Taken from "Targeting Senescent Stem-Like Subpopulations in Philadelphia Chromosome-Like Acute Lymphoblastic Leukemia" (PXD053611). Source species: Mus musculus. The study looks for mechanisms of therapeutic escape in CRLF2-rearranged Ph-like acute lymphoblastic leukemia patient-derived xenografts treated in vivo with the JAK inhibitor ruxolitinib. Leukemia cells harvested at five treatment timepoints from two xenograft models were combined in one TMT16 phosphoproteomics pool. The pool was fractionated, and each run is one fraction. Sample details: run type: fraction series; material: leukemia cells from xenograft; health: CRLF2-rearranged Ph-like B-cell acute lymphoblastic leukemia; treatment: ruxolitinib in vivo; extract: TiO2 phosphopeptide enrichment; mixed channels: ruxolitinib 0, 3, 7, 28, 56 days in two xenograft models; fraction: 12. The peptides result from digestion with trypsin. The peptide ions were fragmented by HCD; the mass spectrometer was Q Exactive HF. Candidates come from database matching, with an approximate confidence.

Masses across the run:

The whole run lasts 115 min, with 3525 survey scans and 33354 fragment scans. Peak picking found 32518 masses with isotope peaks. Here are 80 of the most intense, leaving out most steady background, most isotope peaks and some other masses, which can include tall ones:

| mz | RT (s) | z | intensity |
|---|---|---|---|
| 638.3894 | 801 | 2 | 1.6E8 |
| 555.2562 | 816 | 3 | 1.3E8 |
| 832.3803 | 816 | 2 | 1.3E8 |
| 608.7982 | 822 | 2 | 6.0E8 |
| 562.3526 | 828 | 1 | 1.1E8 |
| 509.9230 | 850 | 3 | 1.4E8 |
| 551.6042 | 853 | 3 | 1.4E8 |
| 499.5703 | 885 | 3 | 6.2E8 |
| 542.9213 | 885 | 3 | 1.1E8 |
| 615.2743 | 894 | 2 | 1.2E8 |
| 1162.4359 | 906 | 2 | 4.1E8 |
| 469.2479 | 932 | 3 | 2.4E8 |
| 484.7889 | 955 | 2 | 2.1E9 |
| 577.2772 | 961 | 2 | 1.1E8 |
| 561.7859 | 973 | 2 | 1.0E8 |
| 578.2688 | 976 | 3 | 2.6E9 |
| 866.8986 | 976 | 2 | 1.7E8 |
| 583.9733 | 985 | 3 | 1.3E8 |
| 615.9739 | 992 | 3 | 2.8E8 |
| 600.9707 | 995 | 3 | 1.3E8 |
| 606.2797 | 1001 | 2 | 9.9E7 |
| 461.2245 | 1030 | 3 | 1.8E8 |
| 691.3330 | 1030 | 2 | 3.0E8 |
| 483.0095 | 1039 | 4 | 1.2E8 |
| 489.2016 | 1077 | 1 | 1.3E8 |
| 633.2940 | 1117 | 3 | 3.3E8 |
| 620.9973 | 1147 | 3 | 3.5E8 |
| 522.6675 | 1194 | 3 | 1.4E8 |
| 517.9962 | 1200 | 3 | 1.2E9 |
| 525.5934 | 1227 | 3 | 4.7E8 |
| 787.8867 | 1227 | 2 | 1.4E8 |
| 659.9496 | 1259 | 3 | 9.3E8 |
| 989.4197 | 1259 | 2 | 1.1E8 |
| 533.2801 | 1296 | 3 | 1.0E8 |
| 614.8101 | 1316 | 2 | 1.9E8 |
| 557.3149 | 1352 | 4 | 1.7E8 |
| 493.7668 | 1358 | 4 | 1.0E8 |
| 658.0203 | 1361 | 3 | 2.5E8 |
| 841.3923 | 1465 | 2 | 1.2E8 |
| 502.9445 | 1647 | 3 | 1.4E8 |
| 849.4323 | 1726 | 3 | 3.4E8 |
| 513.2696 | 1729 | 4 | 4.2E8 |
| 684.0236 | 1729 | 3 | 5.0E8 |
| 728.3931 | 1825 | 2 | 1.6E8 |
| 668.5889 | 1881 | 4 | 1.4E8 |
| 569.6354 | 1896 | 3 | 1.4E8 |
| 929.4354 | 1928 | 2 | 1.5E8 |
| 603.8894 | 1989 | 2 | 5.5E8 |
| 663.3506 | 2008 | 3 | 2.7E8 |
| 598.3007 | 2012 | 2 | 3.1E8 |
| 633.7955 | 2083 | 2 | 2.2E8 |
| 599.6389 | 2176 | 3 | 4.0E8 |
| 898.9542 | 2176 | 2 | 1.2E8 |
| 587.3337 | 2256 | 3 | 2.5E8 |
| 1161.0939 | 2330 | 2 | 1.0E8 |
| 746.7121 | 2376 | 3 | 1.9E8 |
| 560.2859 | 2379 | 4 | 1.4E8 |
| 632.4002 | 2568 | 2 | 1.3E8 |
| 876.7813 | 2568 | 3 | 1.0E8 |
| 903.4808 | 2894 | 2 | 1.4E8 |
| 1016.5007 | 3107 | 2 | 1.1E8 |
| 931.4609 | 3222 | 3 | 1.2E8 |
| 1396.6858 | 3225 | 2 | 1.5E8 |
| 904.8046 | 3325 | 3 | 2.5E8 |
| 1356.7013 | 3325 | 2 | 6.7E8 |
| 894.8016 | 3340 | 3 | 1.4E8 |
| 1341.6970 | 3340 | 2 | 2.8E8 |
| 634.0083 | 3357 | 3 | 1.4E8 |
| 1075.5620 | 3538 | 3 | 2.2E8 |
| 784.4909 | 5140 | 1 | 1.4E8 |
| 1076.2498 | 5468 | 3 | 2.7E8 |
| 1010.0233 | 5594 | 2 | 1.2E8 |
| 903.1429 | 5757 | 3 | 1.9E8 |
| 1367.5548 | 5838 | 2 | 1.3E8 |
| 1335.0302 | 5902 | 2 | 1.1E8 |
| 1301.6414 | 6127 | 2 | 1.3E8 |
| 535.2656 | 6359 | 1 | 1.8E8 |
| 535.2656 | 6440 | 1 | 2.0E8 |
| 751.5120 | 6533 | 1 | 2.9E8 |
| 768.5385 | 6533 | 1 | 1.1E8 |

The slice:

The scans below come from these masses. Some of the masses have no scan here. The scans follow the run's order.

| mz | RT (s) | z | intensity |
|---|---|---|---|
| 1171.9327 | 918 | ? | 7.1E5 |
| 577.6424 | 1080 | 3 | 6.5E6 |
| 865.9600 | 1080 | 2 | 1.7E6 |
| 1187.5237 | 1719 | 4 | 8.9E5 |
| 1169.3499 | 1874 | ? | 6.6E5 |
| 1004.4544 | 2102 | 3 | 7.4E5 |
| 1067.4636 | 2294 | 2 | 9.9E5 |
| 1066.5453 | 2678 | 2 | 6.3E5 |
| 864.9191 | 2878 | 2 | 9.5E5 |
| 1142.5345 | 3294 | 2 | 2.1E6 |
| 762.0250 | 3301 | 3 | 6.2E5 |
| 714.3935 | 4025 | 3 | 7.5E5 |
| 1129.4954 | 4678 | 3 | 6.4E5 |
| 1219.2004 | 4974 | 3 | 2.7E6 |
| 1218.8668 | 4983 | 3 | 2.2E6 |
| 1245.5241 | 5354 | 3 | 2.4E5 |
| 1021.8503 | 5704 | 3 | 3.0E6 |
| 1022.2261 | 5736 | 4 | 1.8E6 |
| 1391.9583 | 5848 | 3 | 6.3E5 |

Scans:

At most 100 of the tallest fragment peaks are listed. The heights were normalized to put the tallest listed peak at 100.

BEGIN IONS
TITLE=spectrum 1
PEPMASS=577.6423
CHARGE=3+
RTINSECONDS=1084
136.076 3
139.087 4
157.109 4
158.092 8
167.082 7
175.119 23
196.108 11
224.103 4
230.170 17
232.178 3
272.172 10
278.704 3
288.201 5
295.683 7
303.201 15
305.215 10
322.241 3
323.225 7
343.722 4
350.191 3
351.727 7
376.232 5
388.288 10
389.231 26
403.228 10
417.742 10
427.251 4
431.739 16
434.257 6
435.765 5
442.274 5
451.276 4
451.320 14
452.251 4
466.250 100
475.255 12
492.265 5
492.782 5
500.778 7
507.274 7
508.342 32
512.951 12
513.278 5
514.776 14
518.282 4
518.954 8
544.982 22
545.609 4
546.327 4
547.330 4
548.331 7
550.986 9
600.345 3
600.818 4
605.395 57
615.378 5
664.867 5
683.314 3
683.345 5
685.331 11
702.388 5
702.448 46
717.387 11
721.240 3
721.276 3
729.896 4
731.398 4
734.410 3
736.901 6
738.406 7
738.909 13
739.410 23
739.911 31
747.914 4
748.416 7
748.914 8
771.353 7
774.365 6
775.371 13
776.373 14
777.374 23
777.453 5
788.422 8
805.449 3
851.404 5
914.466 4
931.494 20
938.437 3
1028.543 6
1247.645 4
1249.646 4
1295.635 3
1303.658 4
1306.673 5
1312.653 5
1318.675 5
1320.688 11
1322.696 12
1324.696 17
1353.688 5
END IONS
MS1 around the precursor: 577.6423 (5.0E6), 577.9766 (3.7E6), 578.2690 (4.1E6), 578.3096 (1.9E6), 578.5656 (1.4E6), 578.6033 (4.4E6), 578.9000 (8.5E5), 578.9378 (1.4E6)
First choice: (tmtpro)-ERSGAGS(ph)PPGK(tmtpro)
Probability: 0.99
Next best: -
Fragment ions: 295.683 [b2++], 303.201 [y3++], 305.215 [tag ion], 351.727 [y4++], 403.228 [b5++], 431.739 [b6++], 434.257 [b1], 451.320 [y1], 466.250 [b7-H3PO4++], 508.342 [y2], 514.776 [b8-H3PO4++], 544.982 [prec-H3PO4+++], 600.345 [y10-H3PO4++], 605.395 [y3], 702.448 [y4], 717.387 [b4-NH3], 734.410 [b4], 777.453 [a5], 788.422 [b5-NH3], 805.449 [b5], 931.494 [b7-H3PO4], 1028.543 [b8-H3PO4]

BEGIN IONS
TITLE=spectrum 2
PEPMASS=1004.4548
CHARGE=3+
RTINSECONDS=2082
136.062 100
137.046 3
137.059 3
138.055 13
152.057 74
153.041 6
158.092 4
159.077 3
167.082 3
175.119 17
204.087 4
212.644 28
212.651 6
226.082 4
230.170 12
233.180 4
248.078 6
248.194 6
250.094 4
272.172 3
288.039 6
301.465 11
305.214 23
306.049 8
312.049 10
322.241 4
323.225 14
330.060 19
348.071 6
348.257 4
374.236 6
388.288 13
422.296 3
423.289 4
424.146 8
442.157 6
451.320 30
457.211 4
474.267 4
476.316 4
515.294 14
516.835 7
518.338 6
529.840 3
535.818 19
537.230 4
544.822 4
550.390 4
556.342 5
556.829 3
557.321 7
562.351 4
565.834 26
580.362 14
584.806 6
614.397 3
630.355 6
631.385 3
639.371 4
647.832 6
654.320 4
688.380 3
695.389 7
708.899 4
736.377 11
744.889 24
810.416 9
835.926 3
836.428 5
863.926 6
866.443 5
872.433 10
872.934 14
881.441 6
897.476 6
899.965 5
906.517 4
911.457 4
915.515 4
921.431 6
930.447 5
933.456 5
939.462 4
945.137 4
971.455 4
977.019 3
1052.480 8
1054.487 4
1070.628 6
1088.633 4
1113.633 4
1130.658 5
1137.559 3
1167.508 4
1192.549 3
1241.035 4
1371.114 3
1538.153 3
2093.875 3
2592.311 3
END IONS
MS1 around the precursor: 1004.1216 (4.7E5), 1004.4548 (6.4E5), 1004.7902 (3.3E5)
First choice: (tmtpro)-GRLVREDENDAS(ph)DDEDDDEK(tmtpro) with an M+1 precursor
Probability: 0.99
Next best: -
Fragment ions: 305.214 [tag ion], 451.320 [y1], 518.338 [b2], 556.829 [b7-H2O++], 557.321 [b7-NH3++], 562.351 [y2-H2O], 565.834 [b7++], 580.362 [y2], 614.397 [b3-NH3], 630.355 [b8++], 695.389 [y3], 736.377 [b10-NH3++], 744.889 [b10++], 810.416 [y4], 872.433 [b13-H3PO4++], 872.934 [b13-H3PO4++ isotope], 971.455 [prec-H3PO4+++], 1054.487 [y6], 1113.633 [b7-NH3], 1130.658 [b7]

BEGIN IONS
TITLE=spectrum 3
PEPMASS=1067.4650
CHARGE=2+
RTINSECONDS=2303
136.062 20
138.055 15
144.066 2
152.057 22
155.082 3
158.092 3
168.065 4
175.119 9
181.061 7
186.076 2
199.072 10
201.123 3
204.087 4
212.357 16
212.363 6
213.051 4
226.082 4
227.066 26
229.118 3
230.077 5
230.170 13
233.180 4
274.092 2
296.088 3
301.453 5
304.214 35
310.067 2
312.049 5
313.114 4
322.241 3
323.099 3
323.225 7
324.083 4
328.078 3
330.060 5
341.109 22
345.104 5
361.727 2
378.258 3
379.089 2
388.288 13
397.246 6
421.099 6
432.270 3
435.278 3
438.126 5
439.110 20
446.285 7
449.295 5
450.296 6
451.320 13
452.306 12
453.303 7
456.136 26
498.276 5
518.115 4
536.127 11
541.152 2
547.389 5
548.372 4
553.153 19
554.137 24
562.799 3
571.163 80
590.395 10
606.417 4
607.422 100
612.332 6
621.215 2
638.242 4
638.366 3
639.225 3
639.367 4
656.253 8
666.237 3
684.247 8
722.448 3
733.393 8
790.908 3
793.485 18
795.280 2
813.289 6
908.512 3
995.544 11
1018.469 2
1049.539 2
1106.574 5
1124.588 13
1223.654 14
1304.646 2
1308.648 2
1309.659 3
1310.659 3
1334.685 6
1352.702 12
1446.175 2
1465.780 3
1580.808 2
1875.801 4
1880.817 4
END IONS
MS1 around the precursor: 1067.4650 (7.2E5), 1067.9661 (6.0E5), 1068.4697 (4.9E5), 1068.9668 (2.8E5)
First choice: (ac)-S(ph)DNDDIEVESDADK(tmtpro)R
Probability: 0.99
Next best: -
Fragment ions: 158.092 [y1-NH3], 175.119 [y1], 201.123 [int DI-CO], 227.066 [b2-H3PO4], 229.118 [int DI], 230.077 [int DN], 341.109 [b3-H3PO4], 345.104 [int DND], 456.136 [b4-H3PO4], 562.799 [y7++], 571.163 [b5-H3PO4], 590.395 [y2-NH3], 607.422 [y2], 612.332 [y8++], 684.247 [b6-H3PO4], 722.448 [y3], 733.393 [y10++], 790.908 [y11++], 793.485 [y4], 813.289 [b7-H3PO4], 908.512 [y5], 995.544 [y6], 1018.469 [prec-H3PO4++], 1106.574 [y7-H2O], 1124.588 [y7], 1223.654 [y8], 1334.685 [y9-H2O], 1352.702 [y9], 1465.780 [y10], 1580.808 [y11]

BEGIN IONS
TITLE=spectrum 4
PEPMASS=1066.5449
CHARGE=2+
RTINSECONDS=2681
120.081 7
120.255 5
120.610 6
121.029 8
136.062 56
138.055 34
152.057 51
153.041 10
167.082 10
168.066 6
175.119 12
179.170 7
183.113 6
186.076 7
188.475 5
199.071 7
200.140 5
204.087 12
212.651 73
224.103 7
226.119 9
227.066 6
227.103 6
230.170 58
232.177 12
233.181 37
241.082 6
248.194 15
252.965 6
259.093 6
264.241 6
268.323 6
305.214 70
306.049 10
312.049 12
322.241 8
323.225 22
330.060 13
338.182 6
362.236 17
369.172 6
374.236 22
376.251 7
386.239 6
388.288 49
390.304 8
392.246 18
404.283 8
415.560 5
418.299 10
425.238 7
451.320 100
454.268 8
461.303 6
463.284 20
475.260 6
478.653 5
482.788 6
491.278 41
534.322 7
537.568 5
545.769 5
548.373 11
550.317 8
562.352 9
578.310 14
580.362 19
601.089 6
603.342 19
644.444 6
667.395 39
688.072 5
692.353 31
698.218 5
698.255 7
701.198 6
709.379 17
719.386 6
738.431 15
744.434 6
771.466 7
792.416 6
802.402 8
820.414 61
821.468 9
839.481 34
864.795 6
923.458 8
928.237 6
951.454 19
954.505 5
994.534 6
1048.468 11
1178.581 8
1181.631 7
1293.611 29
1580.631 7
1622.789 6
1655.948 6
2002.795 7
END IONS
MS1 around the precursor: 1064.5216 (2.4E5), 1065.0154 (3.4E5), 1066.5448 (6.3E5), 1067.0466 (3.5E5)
First choice: (tmtpro)-GESNQMNLDTASEK(tmtpro)
Probability: 0.99
Next best: -
Fragment ions: 305.214 [tag ion], 362.236 [b1], 451.320 [y1], 463.284 [a2], 491.278 [b2], 550.317 [a3], 562.352 [y2-H2O], 578.310 [b3], 580.362 [y2], 667.395 [y3], 692.353 [b4], 738.431 [y4], 792.416 [a5], 802.402 [b5-H2O], 820.414 [b5], 821.468 [y5-H2O], 839.481 [y5], 923.458 [a6], 951.454 [b6], 954.505 [y6], 1048.468 [b7-NH3], 1178.581 [b8], 1181.631 [y8], 1293.611 [b9]

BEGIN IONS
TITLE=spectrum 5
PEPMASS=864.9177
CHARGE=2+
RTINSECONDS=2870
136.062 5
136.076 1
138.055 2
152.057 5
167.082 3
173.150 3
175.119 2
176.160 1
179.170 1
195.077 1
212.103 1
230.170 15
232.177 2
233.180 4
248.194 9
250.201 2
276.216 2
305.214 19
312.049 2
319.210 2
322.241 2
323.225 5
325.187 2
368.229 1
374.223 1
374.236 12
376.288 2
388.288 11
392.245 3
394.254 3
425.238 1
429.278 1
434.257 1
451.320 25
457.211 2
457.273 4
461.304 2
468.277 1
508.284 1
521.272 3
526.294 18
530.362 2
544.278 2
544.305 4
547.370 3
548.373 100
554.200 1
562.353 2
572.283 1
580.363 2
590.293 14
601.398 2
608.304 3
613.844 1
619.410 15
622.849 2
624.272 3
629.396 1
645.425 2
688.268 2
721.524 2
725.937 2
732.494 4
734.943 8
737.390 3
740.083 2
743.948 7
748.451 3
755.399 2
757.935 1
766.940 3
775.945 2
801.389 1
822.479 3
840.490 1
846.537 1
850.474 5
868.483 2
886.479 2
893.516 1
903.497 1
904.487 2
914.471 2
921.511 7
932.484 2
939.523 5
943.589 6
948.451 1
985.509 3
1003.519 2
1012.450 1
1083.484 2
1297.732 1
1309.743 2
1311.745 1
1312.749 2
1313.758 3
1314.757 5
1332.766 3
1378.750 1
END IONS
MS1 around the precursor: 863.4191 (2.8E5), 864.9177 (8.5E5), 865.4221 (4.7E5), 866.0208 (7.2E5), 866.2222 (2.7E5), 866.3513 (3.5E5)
First choice: (tmtpro)-S(ph)M(ox)S(ph)PNLAPK(tmtpro)
Probability: 0.99
Next best: -
Fragment ions: 305.214 [tag ion], 325.187 [int PNL], 451.320 [y1], 521.272 [b2-H3PO4], 530.362 [y2-H2O], 548.373 [y2], 601.398 [y3-H2O], 619.410 [y3], 688.268 [b3-H3PO4], 732.494 [y4], 846.537 [y5], 943.589 [y6], 1012.450 [b6-H3PO4], 1083.484 [b7-H3PO4]

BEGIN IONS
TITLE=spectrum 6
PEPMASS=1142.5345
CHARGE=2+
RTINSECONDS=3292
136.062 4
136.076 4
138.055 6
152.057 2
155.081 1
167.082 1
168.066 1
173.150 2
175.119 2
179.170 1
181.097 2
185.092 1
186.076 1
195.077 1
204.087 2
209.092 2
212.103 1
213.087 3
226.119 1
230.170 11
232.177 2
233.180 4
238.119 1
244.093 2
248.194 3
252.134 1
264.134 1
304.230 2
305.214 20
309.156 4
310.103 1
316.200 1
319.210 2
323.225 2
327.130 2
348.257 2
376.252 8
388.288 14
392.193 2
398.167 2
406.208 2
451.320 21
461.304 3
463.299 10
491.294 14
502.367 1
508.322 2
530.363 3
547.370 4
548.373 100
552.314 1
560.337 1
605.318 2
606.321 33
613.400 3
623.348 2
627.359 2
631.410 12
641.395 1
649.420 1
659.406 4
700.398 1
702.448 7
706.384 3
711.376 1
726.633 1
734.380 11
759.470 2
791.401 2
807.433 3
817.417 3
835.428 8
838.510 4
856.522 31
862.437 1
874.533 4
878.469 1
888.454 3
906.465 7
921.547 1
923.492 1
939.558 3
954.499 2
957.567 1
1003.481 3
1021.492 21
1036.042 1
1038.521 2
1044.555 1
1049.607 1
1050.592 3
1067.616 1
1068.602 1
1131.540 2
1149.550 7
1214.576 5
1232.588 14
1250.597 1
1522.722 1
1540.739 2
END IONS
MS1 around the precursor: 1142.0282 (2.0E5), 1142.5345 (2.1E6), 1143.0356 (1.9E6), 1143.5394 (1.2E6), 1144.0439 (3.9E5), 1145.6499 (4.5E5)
First choice: (tmtpro)-WDQTADQT(ph)PGAT(ph)PK(tmtpro)
Probability: 0.99
Next best: -
Fragment ions: 155.081 [int PG], 226.119 [int PGA], 244.093 [int DQ], 305.214 [tag ion], 451.320 [y1], 463.299 [a1], 491.294 [b1], 530.363 [y2-H2O], 548.373 [y2], 606.321 [b2], 631.410 [y3-H3PO4], 702.448 [y4-H3PO4], 706.384 [a3], 711.376 [y3-H2O], 734.380 [b3], 759.470 [y5-H3PO4], 807.433 [a4], 817.417 [b4-H2O], 835.428 [b4], 856.522 [y6-H3PO4], 878.469 [a5], 888.454 [b5-H2O], 906.465 [b5], 954.499 [y6], 1003.481 [b6-H2O], 1021.492 [b6], 1131.540 [b7-H2O], 1149.550 [b7], 1232.588 [b8-H3PO4]

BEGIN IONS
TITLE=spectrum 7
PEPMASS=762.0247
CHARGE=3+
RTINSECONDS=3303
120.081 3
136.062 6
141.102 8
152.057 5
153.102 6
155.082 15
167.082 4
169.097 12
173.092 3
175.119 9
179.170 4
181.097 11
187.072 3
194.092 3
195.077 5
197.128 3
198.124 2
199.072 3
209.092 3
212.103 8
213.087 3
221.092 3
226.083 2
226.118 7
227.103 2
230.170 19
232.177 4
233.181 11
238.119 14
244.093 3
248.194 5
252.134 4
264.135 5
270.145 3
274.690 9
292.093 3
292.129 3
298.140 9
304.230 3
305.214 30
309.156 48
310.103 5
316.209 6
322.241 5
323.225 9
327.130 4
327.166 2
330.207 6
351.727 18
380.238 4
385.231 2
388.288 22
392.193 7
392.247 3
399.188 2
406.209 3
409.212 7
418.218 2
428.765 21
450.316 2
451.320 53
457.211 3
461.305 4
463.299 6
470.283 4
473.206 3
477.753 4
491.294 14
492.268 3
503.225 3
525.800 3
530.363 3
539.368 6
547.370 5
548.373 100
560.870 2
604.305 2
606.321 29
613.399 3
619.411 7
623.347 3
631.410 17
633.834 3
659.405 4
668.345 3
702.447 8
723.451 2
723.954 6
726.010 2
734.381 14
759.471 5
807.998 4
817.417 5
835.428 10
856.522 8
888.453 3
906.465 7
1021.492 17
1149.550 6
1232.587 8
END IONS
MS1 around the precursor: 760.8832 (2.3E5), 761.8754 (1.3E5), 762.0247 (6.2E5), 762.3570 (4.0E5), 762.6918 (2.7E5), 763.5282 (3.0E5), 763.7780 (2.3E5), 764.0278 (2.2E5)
The same neutral mass as scan 6, in a different charge state and at about the same time. Shared peaks include scan 6's b2, b3, b4, b5, b6, b7, y1 and y2.
First choice: (tmtpro)-WDQTADQT(ph)PGAT(ph)PK(tmtpro)
Probability: 0.99
Next best: -
Fragment ions: 155.082 [int PG], 173.092 [int TA], 187.072 [int AD], 226.118 [int PGA], 244.093 [int DQ], 274.690 [y2++], 305.214 [tag ion], 316.209 [y3-H3PO4++], 351.727 [y4-H3PO4++], 380.238 [y5-H3PO4++], 428.765 [y6-H3PO4++], 451.320 [y1], 463.299 [a1], 477.753 [y6++], 491.294 [b1], 530.363 [y2-H2O], 548.373 [y2], 606.321 [b2], 631.410 [y3-H3PO4], 702.447 [y4-H3PO4], 734.381 [b3], 759.471 [y5-H3PO4], 817.417 [b4-H2O], 835.428 [b4], 856.522 [y6-H3PO4], 888.453 [b5-H2O], 906.465 [b5], 1021.492 [b6], 1149.550 [b7], 1232.587 [b8-H3PO4]

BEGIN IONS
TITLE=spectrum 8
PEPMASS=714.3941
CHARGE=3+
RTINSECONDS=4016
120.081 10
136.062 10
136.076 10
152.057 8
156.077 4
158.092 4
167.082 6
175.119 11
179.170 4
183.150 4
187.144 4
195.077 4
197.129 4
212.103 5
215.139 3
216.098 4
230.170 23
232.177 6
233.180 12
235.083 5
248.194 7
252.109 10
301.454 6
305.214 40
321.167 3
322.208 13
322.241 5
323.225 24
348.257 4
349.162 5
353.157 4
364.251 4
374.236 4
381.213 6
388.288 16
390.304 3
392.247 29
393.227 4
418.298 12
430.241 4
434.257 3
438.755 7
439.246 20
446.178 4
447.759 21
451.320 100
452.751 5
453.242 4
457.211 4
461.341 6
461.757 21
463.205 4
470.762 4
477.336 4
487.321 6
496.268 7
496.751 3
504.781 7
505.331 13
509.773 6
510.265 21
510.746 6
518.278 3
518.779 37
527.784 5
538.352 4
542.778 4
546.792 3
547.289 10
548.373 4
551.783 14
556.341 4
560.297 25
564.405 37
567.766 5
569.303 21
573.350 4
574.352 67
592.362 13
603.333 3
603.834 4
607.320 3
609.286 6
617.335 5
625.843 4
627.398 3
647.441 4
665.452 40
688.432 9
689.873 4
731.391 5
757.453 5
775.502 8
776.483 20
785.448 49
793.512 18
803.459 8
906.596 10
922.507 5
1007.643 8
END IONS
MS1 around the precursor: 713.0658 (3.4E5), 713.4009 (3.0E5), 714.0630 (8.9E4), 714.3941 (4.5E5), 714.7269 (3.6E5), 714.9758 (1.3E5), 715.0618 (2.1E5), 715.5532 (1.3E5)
First choice: (tmtpro)-SLS(ph)PNHNTLQTLK(tmtpro)
Probability: 0.99
Next best: -
Fragment ions: 187.144 [int TL-CO], 197.129 [int TL-H2O], 212.103 [int PN], 215.139 [int TL], 216.098 [int NT], 252.109 [int NH], 305.214 [tag ion], 349.162 [int PNH], 353.157 [int HNT], 364.251 [a1], 392.247 [b1], 451.320 [y1], 461.757 [b6-H3PO4++], 463.205 [int PNHN], 477.336 [a2], 487.321 [b2-H2O], 505.331 [b2], 510.746 [b6++], 518.779 [b7-H3PO4++], 564.405 [y2], 567.766 [b7++], 569.303 [b8-H3PO4++], 574.352 [b3-H3PO4], 609.286 [b8-H2O++], 625.843 [b9-H3PO4++], 647.441 [y3-H2O], 665.452 [y3], 689.873 [b10-H3PO4++], 775.502 [y4-H2O], 776.483 [y4-NH3], 785.448 [b5-H3PO4], 793.512 [y4], 906.596 [y5], 922.507 [b6-H3PO4], 1007.643 [y6]

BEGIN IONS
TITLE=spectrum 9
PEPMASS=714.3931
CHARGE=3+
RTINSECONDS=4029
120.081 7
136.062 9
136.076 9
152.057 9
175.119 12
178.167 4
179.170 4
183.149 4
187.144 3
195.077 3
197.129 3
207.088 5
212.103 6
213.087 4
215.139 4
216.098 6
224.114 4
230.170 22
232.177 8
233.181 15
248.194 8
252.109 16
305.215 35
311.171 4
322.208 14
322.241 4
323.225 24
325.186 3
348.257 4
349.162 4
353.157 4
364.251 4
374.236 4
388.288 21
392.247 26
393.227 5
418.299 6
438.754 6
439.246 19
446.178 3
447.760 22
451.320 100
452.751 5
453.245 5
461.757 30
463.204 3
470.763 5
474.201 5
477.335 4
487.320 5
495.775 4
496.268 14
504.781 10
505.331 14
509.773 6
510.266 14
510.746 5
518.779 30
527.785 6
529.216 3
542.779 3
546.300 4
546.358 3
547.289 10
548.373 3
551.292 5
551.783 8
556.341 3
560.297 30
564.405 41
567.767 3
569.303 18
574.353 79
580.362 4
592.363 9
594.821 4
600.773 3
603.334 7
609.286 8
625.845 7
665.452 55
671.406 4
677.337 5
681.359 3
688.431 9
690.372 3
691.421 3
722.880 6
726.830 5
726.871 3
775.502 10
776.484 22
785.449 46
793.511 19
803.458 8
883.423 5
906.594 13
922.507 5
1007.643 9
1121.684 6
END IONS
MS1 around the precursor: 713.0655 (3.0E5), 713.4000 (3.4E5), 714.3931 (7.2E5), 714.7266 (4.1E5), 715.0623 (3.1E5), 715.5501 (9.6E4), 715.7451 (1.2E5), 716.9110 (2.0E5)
The same precursor as scan 8 and at about the same time. The peaks in common include that scan's b6++, b7++, y1, y2, y3, y4, y5 and y6.
First choice: (tmtpro)-SLS(ph)PNHNTLQTLK(tmtpro)
Probability: 0.99
Next best: -
Fragment ions: 187.144 [int TL-CO], 197.129 [int TL-H2O], 212.103 [int PN], 215.139 [int TL], 216.098 [int NT], 224.114 [int NH-CO], 252.109 [int NH], 305.215 [tag ion], 349.162 [int PNH], 353.157 [int HNT], 364.251 [a1], 392.247 [b1], 451.320 [y1], 461.757 [b6-H3PO4++], 463.204 [int PNHN], 477.335 [a2], 487.320 [b2-H2O], 505.331 [b2], 510.746 [b6++], 518.779 [b7-H3PO4++], 564.405 [y2], 567.767 [b7++], 569.303 [b8-H3PO4++], 574.353 [b3-H3PO4], 609.286 [b8-H2O++], 625.845 [b9-H3PO4++], 665.452 [y3], 671.406 [b4-H3PO4], 677.337 [int PNHNTL], 775.502 [y4-H2O], 776.484 [y4-NH3], 785.449 [b5-H3PO4], 793.511 [y4], 883.423 [b5], 906.594 [y5], 922.507 [b6-H3PO4], 1007.643 [y6], 1121.684 [y7]

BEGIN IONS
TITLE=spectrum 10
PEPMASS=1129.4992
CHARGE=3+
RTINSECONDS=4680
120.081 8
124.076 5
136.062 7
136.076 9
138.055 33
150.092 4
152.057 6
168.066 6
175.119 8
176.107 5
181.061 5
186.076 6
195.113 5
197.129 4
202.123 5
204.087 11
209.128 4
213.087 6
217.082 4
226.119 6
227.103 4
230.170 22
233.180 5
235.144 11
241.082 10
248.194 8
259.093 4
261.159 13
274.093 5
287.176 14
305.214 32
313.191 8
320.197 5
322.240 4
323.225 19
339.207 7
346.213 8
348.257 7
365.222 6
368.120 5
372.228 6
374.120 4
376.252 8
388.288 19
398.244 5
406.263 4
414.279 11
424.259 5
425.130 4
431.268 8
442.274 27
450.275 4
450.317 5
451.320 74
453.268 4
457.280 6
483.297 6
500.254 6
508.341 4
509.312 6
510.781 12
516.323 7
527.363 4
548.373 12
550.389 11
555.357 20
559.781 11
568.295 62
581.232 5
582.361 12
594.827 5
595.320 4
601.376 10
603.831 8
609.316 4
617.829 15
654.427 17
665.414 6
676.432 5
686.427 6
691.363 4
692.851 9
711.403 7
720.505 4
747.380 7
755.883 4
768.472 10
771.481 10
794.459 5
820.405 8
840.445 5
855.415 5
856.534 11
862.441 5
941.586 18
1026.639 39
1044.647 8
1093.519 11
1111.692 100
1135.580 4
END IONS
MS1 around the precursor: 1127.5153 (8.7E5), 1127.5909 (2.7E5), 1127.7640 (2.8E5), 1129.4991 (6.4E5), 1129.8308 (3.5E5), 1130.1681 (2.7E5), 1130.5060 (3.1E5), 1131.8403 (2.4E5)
First choice: (tmtpro)-HIVNHDDVFEESEELS(ph)S(ph)DEEMK(tmtpro)
Probability: 0.70
Next best: (tmtpro)-HIVNHDDVFEES(ph)EELS(ph)SDEEMK(tmtpro) 0.15; (tmtpro)-HIVNHDDVFEES(ph)EELSS(ph)DEEMK(tmtpro) 0.15
Same sequence; the site is what is uncertain.
Fragment ions, assuming the first: 120.081 [immonium F], 305.214 [tag ion], 368.120 [int HDD], 374.120 [int DEE], 414.279 [a1], 442.274 [b1], 451.320 [y1], 453.268 [b5++], 510.781 [b6++], 527.363 [a2], 555.357 [b2], 559.781 [b7-NH3++], 568.295 [b7++], 582.361 [y2], 609.316 [b8-NH3++], 617.829 [b8++], 654.427 [b3], 691.363 [b9++], 711.403 [y3], 755.883 [b10++], 768.472 [b4], 820.405 [b11++], 840.445 [y4], 855.415 [b12-NH3++], 1135.580 [b7]

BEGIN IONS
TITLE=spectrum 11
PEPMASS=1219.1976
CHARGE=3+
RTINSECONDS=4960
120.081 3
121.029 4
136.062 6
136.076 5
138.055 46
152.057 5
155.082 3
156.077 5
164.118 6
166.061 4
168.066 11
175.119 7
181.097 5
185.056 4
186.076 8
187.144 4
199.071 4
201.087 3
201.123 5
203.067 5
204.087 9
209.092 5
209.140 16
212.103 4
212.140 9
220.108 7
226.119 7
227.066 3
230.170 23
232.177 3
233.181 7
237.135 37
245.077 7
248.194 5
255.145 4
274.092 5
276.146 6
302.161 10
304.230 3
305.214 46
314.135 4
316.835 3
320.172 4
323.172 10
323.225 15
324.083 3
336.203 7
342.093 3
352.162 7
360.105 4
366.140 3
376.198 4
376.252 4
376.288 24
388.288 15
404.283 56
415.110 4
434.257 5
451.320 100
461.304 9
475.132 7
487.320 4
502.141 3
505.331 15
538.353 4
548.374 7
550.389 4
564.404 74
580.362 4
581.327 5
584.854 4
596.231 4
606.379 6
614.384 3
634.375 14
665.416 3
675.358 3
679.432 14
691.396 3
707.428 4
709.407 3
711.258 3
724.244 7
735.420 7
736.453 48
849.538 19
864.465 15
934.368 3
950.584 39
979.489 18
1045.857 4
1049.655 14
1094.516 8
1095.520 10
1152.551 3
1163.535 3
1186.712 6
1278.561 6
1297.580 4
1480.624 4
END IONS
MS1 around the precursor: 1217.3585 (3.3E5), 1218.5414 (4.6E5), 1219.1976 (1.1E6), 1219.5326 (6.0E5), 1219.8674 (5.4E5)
First choice: (tmtpro)-VTETEDDS(ph)DSDSDDDEDDVHVTIGDIK(tmtpro) with an M+1 precursor
Probability: 0.75
Next best: (tmtpro)-VTETEDDSDS(ph)DSDDDEDDVHVTIGDIK(tmtpro) with an M+1 precursor 0.20; (tmtpro)-VTETEDDSDSDS(ph)DDDEDDVHVTIGDIK(tmtpro) with an M+1 precursor 0.05
Same sequence; the site is what is uncertain.
Fragment ions, assuming the first: 185.056 [int DS-H2O], 201.123 [int VT], 203.067 [int DS], 209.140 [int VH-CO], 227.066 [int ED-H2O], 237.135 [int VH], 245.077 [int ED], 305.214 [tag ion], 336.203 [int VHV], 342.093 [int EDD-H2O], 352.162 [int DVH], 360.105 [int EDD], 376.288 [a1], 404.283 [b1], 451.320 [y1], 475.132 [int DDDE], 487.320 [b2-H2O], 505.331 [b2], 564.404 [y2], 584.854 [y8-H2O++], 606.379 [a3], 634.375 [b3], 679.432 [y3], 707.428 [a4], 735.420 [b4], 736.453 [y4], 849.538 [y5], 864.465 [b5], 950.584 [y6], 979.489 [b6], 1049.655 [y7], 1094.516 [b7], 1095.520 [b7 isotope], 1163.535 [b8-H3PO4], 1186.712 [y8], 1278.561 [b9-H3PO4], 1480.624 [b11-H3PO4]

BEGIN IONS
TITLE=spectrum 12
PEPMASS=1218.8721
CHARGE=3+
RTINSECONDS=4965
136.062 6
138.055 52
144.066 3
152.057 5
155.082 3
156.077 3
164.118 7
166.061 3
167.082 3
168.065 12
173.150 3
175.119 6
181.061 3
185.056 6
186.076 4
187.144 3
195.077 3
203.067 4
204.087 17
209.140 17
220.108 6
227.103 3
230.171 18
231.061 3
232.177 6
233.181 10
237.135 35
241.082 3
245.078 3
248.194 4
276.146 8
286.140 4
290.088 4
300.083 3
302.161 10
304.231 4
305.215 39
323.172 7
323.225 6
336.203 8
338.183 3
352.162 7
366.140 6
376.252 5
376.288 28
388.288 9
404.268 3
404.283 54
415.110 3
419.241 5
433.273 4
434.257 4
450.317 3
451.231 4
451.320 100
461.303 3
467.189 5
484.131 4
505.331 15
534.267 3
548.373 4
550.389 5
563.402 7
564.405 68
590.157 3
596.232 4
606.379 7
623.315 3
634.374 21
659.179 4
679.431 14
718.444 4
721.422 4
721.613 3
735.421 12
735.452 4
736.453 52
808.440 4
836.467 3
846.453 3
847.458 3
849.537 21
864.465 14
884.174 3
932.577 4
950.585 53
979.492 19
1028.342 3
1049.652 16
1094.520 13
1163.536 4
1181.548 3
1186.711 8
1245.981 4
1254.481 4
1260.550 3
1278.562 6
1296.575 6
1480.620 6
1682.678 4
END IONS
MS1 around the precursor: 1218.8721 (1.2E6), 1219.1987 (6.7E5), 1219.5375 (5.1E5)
First choice: (tmtpro)-VTETEDDSDS(ph)DSDDDEDDVHVTIGDIK(tmtpro)
Probability: 0.70
Next best: (tmtpro)-VTETEDDSDSDS(ph)DDDEDDVHVTIGDIK(tmtpro) 0.25
Same sequence; the site is what is uncertain.
Fragment ions, assuming the first: 185.056 [int DS-H2O], 203.067 [int DS], 209.140 [int VH-CO], 231.061 [int DD], 237.135 [int VH], 245.078 [int ED], 286.140 [int IGD], 305.215 [tag ion], 336.203 [int VHV], 338.183 [int HVT], 352.162 [int DVH], 376.288 [a1], 404.283 [b1], 451.231 [int DVHV], 451.320 [y1], 467.189 [int DDVH], 505.331 [b2], 564.405 [y2], 606.379 [a3], 634.374 [b3], 679.431 [y3], 718.444 [y4-H2O], 735.421 [b4], 736.453 [y4], 836.467 [a5], 846.453 [b5-H2O], 847.458 [b5-H2O isotope], 849.537 [y5], 864.465 [b5], 932.577 [y6-H2O], 950.585 [y6], 979.492 [b6], 1049.652 [y7], 1094.520 [b7], 1163.536 [b8-H2O], 1181.548 [b8], 1186.711 [y8], 1254.481 [b20-H3PO4++], 1278.562 [b9-H2O], 1296.575 [b9], 1480.620 [b11-H3PO4], 1682.678 [b13-H3PO4]

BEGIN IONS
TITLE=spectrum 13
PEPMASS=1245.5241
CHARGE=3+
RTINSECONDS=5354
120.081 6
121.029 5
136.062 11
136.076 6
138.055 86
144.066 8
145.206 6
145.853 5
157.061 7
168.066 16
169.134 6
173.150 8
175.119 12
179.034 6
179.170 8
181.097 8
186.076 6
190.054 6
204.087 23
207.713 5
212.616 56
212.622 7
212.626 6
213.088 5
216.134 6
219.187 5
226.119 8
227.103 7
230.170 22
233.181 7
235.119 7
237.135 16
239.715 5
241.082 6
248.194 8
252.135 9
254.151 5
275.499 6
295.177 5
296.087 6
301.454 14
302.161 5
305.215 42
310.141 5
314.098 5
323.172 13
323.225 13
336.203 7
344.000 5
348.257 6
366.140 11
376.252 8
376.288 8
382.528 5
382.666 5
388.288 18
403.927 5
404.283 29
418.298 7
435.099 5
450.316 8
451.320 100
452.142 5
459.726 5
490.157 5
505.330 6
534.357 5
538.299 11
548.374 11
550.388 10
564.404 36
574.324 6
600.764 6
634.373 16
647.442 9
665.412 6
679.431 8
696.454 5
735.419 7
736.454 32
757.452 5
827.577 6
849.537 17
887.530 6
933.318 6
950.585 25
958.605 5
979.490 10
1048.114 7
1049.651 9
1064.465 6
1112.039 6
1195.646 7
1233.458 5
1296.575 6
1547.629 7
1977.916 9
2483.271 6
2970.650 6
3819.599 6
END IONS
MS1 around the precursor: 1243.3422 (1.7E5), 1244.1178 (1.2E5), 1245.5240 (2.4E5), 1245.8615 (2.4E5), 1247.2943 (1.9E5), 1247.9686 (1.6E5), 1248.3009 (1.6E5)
First choice: (tmtpro)-VTETEDDSDS(ph)DS(ph)DDDEDDVHVTIGDIK(tmtpro)
Probability: 0.65
Next best: (tmtpro)-VTETEDDS(ph)DS(ph)DSDDDEDDVHVTIGDIK(tmtpro) 0.20; (tmtpro)-VTETEDDS(ph)DSDS(ph)DDDEDDVHVTIGDIK(tmtpro) 0.15
Same sequence; the site is what is uncertain.
Fragment ions, assuming the first: 305.215 [tag ion], 336.203 [int VHV], 376.288 [a1], 404.283 [b1], 451.320 [y1], 505.330 [b2], 564.404 [y2], 634.373 [b3], 679.431 [y3], 735.419 [b4], 736.454 [y4], 849.537 [y5], 950.585 [y6], 979.490 [b6], 1049.651 [y7], 1296.575 [b9]

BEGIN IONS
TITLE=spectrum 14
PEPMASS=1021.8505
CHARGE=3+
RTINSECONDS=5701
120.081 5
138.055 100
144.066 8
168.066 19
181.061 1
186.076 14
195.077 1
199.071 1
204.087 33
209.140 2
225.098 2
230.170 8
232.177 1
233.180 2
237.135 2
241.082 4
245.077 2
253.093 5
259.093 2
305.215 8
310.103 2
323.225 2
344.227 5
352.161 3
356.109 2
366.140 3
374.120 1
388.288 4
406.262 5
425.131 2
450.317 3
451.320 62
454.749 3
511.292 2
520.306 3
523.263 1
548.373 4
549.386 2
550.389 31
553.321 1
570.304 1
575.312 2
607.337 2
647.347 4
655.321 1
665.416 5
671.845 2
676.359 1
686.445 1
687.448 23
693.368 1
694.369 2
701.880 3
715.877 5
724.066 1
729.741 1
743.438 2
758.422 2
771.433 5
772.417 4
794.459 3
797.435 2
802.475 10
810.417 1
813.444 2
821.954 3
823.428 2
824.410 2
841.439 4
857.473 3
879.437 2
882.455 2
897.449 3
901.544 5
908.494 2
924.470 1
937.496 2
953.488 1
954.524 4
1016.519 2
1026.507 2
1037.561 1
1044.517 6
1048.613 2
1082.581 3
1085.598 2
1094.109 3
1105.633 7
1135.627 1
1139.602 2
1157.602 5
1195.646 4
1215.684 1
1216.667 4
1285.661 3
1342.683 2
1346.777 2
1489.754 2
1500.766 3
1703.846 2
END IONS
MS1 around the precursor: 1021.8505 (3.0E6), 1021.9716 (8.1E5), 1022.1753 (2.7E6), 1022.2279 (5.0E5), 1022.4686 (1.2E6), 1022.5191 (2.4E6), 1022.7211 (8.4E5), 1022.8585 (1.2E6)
First choice: (tmtpro)-TNSSFIQGFVDHVK(tmtpro), glycosylated (about 876 Da of glycan, composition uncertain)
Probability: 0.90
Next best: -
Fragment ions: 120.081 [immonium F], 138.055 [HexNAc fragment], 144.066 [HexNAc fragment], 168.066 [HexNAc-2H2O], 186.076 [HexNAc-H2O], 204.087 [HexNAc], 209.140 [int HV-CO], 225.098 [int DH-CO], 237.135 [int HV], 253.093 [int DH], 305.215 [tag ion], 344.227 [y3++], 352.161 [int VDH], 366.140 [HexHexNAc], 406.262 [b1], 451.320 [y1], 520.306 [b2], 550.389 [y2], 553.321 [y7++], 607.337 [b3], 676.359 [b4-H2O], 687.448 [y3], 694.369 [b4], 729.741 [Y0+++], 797.435 [Y1+++], 802.475 [y4], 810.417 [b12-H2O++], 813.444 [a5], 823.428 [b5-H2O], 824.410 [b5-NH3], 841.439 [b5], 901.544 [y5], 937.496 [b6-NH3], 954.524 [b6], 1048.613 [y6], 1082.581 [b7], 1094.109 [Y0++], 1105.633 [y7], 1139.602 [b8], 1195.646 [Y1++], 1215.684 [y8-H2O], 1216.667 [y8-NH3], 1346.777 [y9], 1500.766 [b11]

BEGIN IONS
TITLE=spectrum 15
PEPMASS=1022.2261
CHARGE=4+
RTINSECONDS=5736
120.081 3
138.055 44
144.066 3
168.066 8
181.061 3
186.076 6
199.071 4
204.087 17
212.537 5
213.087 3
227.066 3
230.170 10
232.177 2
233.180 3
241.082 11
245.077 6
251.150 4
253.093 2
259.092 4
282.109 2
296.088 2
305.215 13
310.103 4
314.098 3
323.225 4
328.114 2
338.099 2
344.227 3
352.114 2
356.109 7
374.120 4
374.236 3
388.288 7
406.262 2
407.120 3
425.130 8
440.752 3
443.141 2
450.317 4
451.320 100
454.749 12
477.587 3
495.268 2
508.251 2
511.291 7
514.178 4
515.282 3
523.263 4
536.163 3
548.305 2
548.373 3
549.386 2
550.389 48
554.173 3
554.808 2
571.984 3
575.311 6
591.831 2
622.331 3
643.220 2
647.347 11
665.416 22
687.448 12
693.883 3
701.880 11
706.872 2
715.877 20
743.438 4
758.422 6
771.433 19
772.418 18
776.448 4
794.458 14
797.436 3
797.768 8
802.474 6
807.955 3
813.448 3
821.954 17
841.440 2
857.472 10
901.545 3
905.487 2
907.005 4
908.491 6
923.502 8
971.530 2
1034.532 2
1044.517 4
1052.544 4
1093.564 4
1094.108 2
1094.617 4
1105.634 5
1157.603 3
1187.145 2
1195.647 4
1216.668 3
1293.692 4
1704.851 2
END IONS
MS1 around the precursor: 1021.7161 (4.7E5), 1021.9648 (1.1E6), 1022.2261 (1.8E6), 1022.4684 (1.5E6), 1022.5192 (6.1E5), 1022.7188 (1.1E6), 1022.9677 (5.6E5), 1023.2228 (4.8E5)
First choice: (tmtpro)-TNSSFIQGFVDHVK(tmtpro) plus an N-glycan near 1899 Da; its composition is open
Probability: 0.90
Next best: -
Fragment ions: 120.081 [immonium F], 138.055 [HexNAc fragment], 144.066 [HexNAc fragment], 168.066 [HexNAc-2H2O], 186.076 [HexNAc-H2O], 204.087 [HexNAc], 305.215 [tag ion], 344.227 [y3++], 406.262 [b1], 451.320 [y1], 550.389 [y2], 687.448 [y3], 797.436 [Y1+++], 797.768 [Y1+++ isotope], 802.474 [y4], 813.448 [a5], 841.440 [b5], 901.545 [y5], 1094.108 [Y0++], 1094.617 [Y0++ isotope], 1105.634 [y7], 1195.647 [Y1++], 1216.668 [y8-NH3]

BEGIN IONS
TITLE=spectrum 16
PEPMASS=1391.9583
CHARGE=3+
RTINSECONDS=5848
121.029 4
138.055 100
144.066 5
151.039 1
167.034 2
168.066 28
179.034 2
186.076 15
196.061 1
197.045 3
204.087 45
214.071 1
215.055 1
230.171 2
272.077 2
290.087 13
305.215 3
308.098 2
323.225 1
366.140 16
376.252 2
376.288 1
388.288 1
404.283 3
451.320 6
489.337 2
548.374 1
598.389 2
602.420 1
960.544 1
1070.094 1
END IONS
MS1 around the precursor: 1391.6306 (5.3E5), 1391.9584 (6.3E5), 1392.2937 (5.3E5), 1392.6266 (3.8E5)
First choice: none found

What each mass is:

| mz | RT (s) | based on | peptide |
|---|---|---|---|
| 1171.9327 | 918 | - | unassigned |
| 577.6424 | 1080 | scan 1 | (tmtpro)-ERSGAGS(ph)PPGK(tmtpro) |
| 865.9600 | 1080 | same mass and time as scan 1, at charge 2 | (tmtpro)-ERSGAGS(ph)PPGK(tmtpro) |
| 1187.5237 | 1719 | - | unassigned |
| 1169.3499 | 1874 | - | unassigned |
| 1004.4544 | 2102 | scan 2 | (tmtpro)-GRLVREDENDAS(ph)DDEDDDEK(tmtpro) with an M+1 precursor |
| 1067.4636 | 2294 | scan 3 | (ac)-S(ph)DNDDIEVESDADK(tmtpro)R |
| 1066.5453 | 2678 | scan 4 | (tmtpro)-GESNQMNLDTASEK(tmtpro) |
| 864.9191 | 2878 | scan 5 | (tmtpro)-S(ph)M(ox)S(ph)PNLAPK(tmtpro) |
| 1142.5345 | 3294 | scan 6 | (tmtpro)-WDQTADQT(ph)PGAT(ph)PK(tmtpro) |
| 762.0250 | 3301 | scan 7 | (tmtpro)-WDQTADQT(ph)PGAT(ph)PK(tmtpro) |
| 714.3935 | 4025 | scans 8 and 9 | (tmtpro)-SLS(ph)PNHNTLQTLK(tmtpro) |
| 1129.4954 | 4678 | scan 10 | (tmtpro)-HIVNHDDVFEESEELS(ph)S(ph)DEEMK(tmtpro) (site uncertain) |
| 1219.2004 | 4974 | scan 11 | (tmtpro)-VTETEDDS(ph)DSDSDDDEDDVHVTIGDIK(tmtpro) with an M+1 precursor (site uncertain) |
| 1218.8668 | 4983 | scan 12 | (tmtpro)-VTETEDDSDS(ph)DSDDDEDDVHVTIGDIK(tmtpro) (site uncertain) |
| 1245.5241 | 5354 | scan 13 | (tmtpro)-VTETEDDSDS(ph)DS(ph)DDDEDDVHVTIGDIK(tmtpro) (site uncertain) |
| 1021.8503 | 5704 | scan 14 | (tmtpro)-TNSSFIQGFVDHVK(tmtpro) plus an N-glycan near 876 Da; its composition is open |
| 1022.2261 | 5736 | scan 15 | (tmtpro)-TNSSFIQGFVDHVK(tmtpro) with an N-glycan of about 1899 Da, composition not settled |
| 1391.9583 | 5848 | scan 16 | unassigned |